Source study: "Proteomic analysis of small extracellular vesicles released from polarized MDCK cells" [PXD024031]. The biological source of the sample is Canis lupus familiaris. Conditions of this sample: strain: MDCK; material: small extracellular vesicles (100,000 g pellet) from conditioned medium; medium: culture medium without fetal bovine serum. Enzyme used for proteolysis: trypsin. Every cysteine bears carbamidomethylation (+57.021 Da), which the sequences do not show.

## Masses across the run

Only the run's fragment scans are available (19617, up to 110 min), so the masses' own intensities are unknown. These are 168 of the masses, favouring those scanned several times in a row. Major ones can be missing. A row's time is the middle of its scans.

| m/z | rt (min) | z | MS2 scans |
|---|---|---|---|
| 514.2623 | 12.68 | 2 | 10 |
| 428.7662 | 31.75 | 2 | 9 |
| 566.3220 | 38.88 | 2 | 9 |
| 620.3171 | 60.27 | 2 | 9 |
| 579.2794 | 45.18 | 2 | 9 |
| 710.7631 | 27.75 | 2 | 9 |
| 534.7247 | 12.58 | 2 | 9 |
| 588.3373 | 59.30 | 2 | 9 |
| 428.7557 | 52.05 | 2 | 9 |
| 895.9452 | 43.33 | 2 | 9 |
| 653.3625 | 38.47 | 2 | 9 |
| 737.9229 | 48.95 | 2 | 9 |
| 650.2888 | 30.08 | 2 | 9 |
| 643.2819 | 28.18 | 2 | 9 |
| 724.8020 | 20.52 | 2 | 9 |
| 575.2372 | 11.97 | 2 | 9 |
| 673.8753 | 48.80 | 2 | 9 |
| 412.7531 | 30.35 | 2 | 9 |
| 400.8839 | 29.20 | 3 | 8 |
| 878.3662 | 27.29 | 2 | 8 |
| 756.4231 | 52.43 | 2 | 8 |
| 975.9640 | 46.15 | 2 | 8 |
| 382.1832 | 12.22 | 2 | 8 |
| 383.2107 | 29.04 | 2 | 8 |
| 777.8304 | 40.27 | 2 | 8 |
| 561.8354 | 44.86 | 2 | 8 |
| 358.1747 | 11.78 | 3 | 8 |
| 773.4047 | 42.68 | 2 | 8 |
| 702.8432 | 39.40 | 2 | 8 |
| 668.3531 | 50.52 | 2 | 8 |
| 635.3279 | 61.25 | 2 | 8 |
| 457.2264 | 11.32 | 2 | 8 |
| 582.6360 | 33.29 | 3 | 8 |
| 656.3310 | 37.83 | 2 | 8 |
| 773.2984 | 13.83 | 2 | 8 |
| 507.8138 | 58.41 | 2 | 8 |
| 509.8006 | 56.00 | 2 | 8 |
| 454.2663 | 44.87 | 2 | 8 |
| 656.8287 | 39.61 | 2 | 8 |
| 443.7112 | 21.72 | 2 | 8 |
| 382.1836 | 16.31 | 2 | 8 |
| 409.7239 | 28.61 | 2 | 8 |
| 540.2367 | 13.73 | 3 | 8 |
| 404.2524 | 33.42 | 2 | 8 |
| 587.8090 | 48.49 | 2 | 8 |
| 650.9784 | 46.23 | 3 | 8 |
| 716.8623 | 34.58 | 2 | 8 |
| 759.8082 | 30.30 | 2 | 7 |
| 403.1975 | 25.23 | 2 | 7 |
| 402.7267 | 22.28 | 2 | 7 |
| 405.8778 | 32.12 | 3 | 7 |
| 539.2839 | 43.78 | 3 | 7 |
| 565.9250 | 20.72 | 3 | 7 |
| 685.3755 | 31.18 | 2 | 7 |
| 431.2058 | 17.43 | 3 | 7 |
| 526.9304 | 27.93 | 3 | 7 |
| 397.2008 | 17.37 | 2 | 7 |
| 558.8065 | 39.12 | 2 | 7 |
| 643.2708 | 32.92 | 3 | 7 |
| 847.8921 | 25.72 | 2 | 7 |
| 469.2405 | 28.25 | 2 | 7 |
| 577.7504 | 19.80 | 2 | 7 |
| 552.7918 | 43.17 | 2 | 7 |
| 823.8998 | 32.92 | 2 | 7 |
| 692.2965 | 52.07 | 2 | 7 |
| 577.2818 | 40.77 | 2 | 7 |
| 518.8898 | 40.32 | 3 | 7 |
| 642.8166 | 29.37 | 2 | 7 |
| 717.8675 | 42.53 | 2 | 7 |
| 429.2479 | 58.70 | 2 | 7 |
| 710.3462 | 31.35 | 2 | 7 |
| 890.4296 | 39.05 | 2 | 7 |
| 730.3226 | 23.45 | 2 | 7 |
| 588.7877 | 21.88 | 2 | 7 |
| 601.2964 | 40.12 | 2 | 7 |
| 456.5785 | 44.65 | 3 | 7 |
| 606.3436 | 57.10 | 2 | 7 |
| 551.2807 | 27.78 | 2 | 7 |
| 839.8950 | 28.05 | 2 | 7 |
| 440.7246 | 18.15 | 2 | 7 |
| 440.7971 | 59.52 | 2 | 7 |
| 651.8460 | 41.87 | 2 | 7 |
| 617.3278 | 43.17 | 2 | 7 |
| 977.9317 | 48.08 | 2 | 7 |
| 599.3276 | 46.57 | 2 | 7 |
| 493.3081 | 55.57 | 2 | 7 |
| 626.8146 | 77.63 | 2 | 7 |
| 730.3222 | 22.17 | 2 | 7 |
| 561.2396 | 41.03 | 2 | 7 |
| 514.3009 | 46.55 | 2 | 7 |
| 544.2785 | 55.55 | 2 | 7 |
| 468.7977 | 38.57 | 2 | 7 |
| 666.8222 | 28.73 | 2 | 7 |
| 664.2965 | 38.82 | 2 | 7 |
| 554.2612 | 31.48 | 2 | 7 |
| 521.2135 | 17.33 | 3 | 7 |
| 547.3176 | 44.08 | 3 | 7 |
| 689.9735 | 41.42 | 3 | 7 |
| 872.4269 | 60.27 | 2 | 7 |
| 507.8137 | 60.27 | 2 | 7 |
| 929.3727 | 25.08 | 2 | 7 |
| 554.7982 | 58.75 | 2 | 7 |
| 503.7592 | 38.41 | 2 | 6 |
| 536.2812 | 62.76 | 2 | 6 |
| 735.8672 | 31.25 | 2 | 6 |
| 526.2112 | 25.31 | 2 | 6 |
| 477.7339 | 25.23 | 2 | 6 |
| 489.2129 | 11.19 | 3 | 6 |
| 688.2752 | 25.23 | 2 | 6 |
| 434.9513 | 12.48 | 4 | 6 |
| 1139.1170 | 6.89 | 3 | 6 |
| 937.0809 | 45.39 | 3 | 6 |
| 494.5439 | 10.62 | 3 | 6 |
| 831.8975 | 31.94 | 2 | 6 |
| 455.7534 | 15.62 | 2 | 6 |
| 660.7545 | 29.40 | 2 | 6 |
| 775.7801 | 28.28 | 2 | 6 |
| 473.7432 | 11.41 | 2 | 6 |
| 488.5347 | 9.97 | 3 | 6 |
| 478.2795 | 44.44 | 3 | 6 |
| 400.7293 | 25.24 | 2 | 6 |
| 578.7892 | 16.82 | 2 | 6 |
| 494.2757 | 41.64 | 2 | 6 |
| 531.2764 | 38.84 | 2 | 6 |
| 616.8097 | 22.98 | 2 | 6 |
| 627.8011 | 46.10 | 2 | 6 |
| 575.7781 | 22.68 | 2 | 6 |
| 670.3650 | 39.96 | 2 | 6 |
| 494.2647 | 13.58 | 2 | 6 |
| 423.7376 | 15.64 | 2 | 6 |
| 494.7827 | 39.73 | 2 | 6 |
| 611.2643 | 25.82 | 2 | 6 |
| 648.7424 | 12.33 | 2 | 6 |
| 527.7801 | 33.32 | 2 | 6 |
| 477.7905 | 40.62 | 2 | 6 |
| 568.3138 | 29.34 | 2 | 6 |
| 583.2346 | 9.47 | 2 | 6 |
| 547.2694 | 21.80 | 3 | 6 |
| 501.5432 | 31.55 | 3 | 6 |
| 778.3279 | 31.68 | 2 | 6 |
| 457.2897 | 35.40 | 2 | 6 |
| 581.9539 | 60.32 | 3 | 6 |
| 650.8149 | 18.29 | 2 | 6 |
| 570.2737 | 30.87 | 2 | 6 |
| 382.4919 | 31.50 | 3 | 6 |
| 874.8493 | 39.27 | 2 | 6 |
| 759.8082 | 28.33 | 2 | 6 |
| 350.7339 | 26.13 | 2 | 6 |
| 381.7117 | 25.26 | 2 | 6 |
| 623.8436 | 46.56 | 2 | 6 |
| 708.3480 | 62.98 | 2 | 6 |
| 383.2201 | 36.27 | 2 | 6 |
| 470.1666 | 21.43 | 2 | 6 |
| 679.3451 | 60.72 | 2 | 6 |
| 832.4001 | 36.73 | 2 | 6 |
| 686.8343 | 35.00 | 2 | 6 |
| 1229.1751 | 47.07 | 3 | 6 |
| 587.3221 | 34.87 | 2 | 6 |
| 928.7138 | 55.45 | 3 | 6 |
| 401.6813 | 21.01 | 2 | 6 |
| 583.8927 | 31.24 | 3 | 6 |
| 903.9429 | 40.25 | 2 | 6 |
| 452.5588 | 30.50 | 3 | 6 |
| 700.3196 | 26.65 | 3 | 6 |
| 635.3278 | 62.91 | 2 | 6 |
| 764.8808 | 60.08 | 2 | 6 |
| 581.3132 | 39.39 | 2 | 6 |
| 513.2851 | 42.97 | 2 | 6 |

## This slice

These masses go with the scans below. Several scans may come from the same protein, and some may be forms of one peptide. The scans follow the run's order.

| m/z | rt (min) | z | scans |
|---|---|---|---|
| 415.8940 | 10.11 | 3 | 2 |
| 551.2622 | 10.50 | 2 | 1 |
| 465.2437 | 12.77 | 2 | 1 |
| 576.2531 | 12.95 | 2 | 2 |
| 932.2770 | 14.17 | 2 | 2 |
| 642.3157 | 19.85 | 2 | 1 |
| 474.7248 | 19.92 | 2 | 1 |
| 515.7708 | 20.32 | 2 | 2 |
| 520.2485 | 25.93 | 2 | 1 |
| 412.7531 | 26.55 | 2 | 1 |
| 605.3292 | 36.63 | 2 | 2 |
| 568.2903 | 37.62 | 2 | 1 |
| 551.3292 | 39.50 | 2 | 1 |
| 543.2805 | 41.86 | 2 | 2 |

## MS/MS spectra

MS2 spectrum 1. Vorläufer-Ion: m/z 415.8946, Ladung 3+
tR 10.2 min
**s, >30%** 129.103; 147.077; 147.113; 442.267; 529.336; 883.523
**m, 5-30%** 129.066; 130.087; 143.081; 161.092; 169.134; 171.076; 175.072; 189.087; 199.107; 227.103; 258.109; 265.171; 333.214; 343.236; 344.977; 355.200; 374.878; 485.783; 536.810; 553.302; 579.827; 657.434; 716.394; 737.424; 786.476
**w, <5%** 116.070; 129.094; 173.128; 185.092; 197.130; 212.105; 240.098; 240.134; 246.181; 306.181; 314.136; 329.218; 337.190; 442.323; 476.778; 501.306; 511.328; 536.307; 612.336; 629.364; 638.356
Best match: SSTSPEKPVSVK
Conf.: 0.99
Protein: Anion exchange protein (A0A8C0P2W5)
Fragment assignments: 147.113 (y1), 246.181 (y2), 333.214 (y3), 529.336 (y5), 265.171 (y5^2), 657.434 (y6), 329.218 (y6^2), 786.476 (y7), 883.523 (y8), 442.267 (y8^2), 485.783 (y9^2), 536.307 (y10^2), 579.827 (y11^2), 175.072 (b2), 129.103 (y1-18), 130.087 (y1-17), 511.328 (y5-18), 476.778 (y9-18^2), 258.109 (b3-18), 147.077 (a2), 161.092 (internal-ST-28), 169.134 (internal-PV-28), 171.076 (internal-ST-18), 185.092 (internal-SP), 189.087 (internal-ST), 197.130 (internal-PV), 199.107 (internal-PE-28), 227.103 (internal-PE), 314.136 (internal-SPE), 337.190 (internal-PEK-18), 355.200 (internal-PEK), 638.356 (internal-PEKPVS)

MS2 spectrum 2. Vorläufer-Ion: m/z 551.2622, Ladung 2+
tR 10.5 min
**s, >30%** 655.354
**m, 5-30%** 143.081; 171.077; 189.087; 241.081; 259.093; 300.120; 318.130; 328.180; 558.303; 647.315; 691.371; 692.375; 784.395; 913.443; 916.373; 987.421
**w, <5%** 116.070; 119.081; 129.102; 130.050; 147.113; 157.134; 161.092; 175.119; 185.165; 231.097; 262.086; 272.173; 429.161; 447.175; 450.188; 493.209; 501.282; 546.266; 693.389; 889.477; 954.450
Best match: STEEPGGATPR
Conf.: 0.99
Protein: Pleckstrin homology-like domain family B member 1 (A0A8C0MCW9)
Fragment assignments: 175.119 (y1), 272.173 (y2), 501.282 (y5), 558.303 (y6), 655.354 (y7), 328.180 (y7^2), 784.395 (y8), 913.443 (y9), 189.087 (b2), 318.130 (b3), 447.175 (b4), 171.077 (b2-18), 300.120 (b3-18), 429.161 (b4-18), 161.092 (a2), 231.097 (internal-TE), 241.081 (internal-EE-18), 259.093 (internal-EE)

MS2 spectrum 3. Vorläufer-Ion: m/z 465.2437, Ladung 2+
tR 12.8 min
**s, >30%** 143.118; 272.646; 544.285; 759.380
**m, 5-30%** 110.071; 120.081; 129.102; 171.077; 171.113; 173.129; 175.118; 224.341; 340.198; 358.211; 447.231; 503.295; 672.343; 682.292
Best match: GLSGAPGASGR
Conf.: 0.99
Protein: Pleckstrin homology-like domain family B member 1 (A0A8C0MCW9)
Fragment assignments: 175.118 (y1), 447.231 (y5), 544.285 (y6), 272.646 (y6^2), 672.343 (y8), 759.380 (y9), 171.113 (b2), 143.118 (a2)

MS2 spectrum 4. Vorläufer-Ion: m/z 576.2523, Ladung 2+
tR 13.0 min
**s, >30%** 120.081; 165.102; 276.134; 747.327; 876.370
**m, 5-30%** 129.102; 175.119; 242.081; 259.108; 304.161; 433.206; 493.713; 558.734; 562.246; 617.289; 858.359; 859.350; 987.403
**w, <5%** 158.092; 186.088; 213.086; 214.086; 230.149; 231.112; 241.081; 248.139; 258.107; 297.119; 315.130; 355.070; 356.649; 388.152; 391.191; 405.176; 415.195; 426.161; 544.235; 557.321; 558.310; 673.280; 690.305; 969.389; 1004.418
Best match: FQEGQEEER
Conf.: 0.99
Protein: Coagulation factor XIII A chain (A0A8C0NAU3)
Fragment assignments: 175.119 (y1), 304.161 (y2), 433.206 (y3), 562.246 (y4), 690.305 (y5), 747.327 (y6), 876.370 (y7), 276.134 (b2), 405.176 (b3), 158.092 (y1-17), 415.195 (y3-18), 544.235 (y4-18), 673.280 (y5-17), 858.359 (y7-18), 859.350 (y7-17), 987.403 (y8-17), 493.713 (y8-18^2), 259.108 (b2-17), 388.152 (b3-17), 248.139 (a2), 186.088 (internal-GQ), 258.107 (internal-QE), 297.119 (internal-QEG-18), 315.130 (internal-QEG), 120.081 (Imm-F)

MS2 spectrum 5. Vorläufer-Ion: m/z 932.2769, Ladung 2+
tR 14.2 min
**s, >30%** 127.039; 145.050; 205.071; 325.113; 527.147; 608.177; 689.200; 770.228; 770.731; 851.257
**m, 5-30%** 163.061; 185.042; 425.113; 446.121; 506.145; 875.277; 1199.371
Best match: none found

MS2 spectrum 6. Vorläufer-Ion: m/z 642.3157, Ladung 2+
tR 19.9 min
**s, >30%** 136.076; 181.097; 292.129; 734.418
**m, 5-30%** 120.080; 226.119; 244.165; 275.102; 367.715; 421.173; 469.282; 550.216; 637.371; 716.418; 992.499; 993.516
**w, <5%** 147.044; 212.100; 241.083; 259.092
Best match: YQEEPPAPQPK
Conf.: 0.99
Protein: Tight junction protein 2 (TJP2, Q95168)
Fragment assignments: 244.165 (y2), 469.282 (y4), 637.371 (y6), 734.418 (y7), 367.715 (y7^2), 992.499 (y9), 292.129 (b2), 421.173 (b3), 550.216 (b4), 275.102 (b2-17), 226.119 (internal-PQ), 241.083 (internal-EE-18), 259.092 (internal-EE), 136.076 (Imm-Y)

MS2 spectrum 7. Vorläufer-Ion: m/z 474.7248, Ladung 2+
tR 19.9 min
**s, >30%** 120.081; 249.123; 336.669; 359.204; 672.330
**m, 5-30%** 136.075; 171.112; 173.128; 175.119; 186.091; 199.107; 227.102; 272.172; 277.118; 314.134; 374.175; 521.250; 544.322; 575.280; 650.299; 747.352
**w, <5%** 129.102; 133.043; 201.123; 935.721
Best match: FEPTDPSR
Conf.: 0.98
Protein: Anion exchange protein (A0A8C0P2W5)
Fragment assignments: 175.119 (y1), 359.204 (y3), 575.280 (y5), 672.330 (y6), 336.669 (y6^2), 277.118 (b2), 374.175 (b3), 249.123 (a2), 171.112 (internal-PT-28), 199.107 (internal-PT), 227.102 (internal-EP), 314.134 (internal-PTD), 120.081 (Imm-F)

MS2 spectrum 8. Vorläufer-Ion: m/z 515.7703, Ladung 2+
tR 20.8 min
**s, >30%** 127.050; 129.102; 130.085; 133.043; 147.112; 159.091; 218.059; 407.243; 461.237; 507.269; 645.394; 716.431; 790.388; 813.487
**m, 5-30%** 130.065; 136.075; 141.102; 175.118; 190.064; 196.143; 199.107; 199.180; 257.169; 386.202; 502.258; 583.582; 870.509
Best match: CGPASVQAIK
Conf.: 0.90
Protein: Coagulation factor XIII A chain (A0A8C0NAU3)
Fragment assignments: 147.112 (y1), 645.394 (y6), 716.431 (y7), 813.487 (y8), 407.243 (y8^2), 870.509 (y9), 218.059 (b2), 129.102 (y1-18), 130.085 (y1-17), 133.043 (a1), 190.064 (a2), 386.202 (internal-ASVQ)

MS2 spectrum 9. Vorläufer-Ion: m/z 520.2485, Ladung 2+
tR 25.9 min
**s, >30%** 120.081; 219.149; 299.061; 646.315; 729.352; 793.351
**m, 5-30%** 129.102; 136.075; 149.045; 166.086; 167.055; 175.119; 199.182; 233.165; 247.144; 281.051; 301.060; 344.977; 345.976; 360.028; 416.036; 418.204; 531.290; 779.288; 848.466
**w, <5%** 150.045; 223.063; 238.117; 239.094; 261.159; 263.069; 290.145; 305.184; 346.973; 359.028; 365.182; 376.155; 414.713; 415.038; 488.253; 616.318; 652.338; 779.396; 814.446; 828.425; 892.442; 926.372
Best match: not identified

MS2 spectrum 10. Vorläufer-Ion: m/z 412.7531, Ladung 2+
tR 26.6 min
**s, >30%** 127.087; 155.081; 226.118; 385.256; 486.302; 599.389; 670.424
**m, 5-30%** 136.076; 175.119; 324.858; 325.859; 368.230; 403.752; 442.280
Best match: GPALTPIR
Conf.: 0.99
Protein: Lipolysis stimulated lipoprotein receptor (LSR, A0A8C0M5W4)
Fragment assignments: 175.119 (y1), 385.256 (y3), 486.302 (y4), 599.389 (y5), 670.424 (y6), 155.081 (b2), 226.118 (b3), 368.230 (y3-17), 127.087 (a2)

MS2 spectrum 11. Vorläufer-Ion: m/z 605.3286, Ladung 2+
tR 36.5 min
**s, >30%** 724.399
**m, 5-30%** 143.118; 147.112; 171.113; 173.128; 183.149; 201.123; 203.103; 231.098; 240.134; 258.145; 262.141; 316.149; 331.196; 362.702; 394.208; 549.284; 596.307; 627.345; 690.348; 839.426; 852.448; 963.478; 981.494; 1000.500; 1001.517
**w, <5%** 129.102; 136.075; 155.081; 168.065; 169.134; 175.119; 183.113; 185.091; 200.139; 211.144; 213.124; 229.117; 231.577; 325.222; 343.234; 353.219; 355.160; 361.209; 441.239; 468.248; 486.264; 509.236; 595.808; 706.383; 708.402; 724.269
Best match: GLSLDPPAQPSK
Conf.: 0.99
Protein: Multivesicular body subunit 12A (MVB12A, A0A8C0SNJ0)
Fragment assignments: 147.112 (y1), 331.196 (y3), 627.345 (y6), 724.399 (y7), 362.702 (y7^2), 839.426 (y8), 171.113 (b2), 258.145 (b3), 129.102 (y1-18), 441.239 (y4-18), 706.383 (y7-18), 240.134 (b3-18), 353.219 (b4-18), 468.248 (b5-18), 143.118 (a2), 173.128 (internal-LS-28), 183.113 (internal-LS-18), 185.091 (internal-PS), 201.123 (internal-LS), 229.117 (internal-LD), 316.149 (internal-SLD), 394.208 (internal-PPAQ)

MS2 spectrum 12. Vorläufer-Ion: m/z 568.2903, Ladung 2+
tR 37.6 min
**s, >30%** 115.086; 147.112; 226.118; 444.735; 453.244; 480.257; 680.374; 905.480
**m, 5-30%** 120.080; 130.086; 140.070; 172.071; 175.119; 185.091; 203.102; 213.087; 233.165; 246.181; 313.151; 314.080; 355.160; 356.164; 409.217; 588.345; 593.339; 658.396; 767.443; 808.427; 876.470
Best match: ETPQSLAFSR
Conf.: 0.99
Protein: Tight junction protein 2 (TJP2, Q95168)
Fragment assignments: 175.119 (y1), 409.217 (y3), 480.257 (y4), 593.339 (y5), 680.374 (y6), 808.427 (y7), 905.480 (y8), 453.244 (y8^2), 444.735 (y8-17^2), 213.087 (b2-18), 203.102 (a2), 226.118 (internal-PQ), 313.151 (internal-PQS), 120.080 (Imm-F)

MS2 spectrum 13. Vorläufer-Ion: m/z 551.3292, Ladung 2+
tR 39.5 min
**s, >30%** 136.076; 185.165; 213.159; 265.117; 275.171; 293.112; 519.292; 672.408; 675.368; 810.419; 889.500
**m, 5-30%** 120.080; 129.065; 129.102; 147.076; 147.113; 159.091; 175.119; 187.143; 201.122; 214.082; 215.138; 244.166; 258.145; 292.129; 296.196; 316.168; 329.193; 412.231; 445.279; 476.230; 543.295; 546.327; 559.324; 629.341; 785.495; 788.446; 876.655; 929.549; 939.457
Best match: LVTLETGIQK
Conf.: 0.99
Protein: Pleckstrin homology-like domain family B member 1 (A0A8C0MCW9)
Fragment assignments: 147.113 (y1), 275.171 (y2), 445.279 (y4), 546.327 (y5), 675.368 (y6), 788.446 (y7), 889.500 (y8), 213.159 (b2), 129.102 (y1-18), 258.145 (y2-17), 296.196 (b3-18), 185.165 (a2)

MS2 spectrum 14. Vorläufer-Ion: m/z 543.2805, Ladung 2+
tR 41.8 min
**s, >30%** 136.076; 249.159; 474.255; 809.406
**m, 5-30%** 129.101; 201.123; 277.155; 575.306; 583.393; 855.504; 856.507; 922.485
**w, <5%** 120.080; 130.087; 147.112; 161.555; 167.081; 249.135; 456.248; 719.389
Best match: YLSFTPTEK
Conf.: 0.99
Protein: non-specific serine/threonine protein kinase (PAK2, A0A8P0PD56)
Fragment assignments: 147.112 (y1), 474.255 (y4), 575.306 (y5), 809.406 (y7), 922.485 (y8), 277.155 (b2), 129.101 (y1-18), 130.087 (y1-17), 456.248 (y4-18), 249.159 (a2), 201.123 (internal-LS), 120.080 (Imm-F), 136.076 (Imm-Y)

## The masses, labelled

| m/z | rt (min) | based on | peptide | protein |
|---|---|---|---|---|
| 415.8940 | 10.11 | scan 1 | SSTSPEKPVSVK | Anion exchange protein (A0A8C0P2W5) |
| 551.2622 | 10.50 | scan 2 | STEEPGGATPR | Pleckstrin homology-like domain family B member 1 (A0A8C0MCW9) |
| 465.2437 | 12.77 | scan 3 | GLSGAPGASGR | Pleckstrin homology-like domain family B member 1 (A0A8C0MCW9) |
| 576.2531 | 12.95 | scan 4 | FQEGQEEER | Coagulation factor XIII A chain (A0A8C0NAU3) |
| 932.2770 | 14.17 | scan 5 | unknown | - |
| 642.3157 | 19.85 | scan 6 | YQEEPPAPQPK | TJP2 |
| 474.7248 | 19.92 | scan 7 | FEPTDPSR | Anion exchange protein (A0A8C0P2W5) |
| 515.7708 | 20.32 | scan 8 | CGPASVQAIK | Coagulation factor XIII A chain (A0A8C0NAU3) |
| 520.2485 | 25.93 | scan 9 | unknown | - |
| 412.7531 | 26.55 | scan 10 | GPALTPIR | LSR |
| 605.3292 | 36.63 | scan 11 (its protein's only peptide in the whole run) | GLSLDPPAQPSK | MVB12A (rests on one peptide) |
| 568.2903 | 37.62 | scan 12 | ETPQSLAFSR | TJP2 |
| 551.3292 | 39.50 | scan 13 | LVTLETGIQK | Pleckstrin homology-like domain family B member 1 (A0A8C0MCW9) |
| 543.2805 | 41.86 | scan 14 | YLSFTPTEK | PAK2 |

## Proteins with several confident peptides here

- Scans 1 and 7: 2 peptides of Anion exchange protein (A0A8C0P2W5). These scans cover residues 881-888 and 1211-1222 of its 1240 residues.
- Scans 2, 3 and 13: 3 peptides of Pleckstrin homology-like domain family B member 1 (A0A8C0MCW9). These scans cover residues 656-677 and 783-792 of its 1490 residues.
- Scans 4 and 8: 2 peptides of Coagulation factor XIII A chain (A0A8C0NAU3). These scans cover residues 446-455 and 520-528 of its 768 residues.
- Scans 6 and 12: 2 peptides of Tight junction protein 2 (TJP2, Q95168). These scans cover residues 463-473 and 602-611 of its 1174 residues.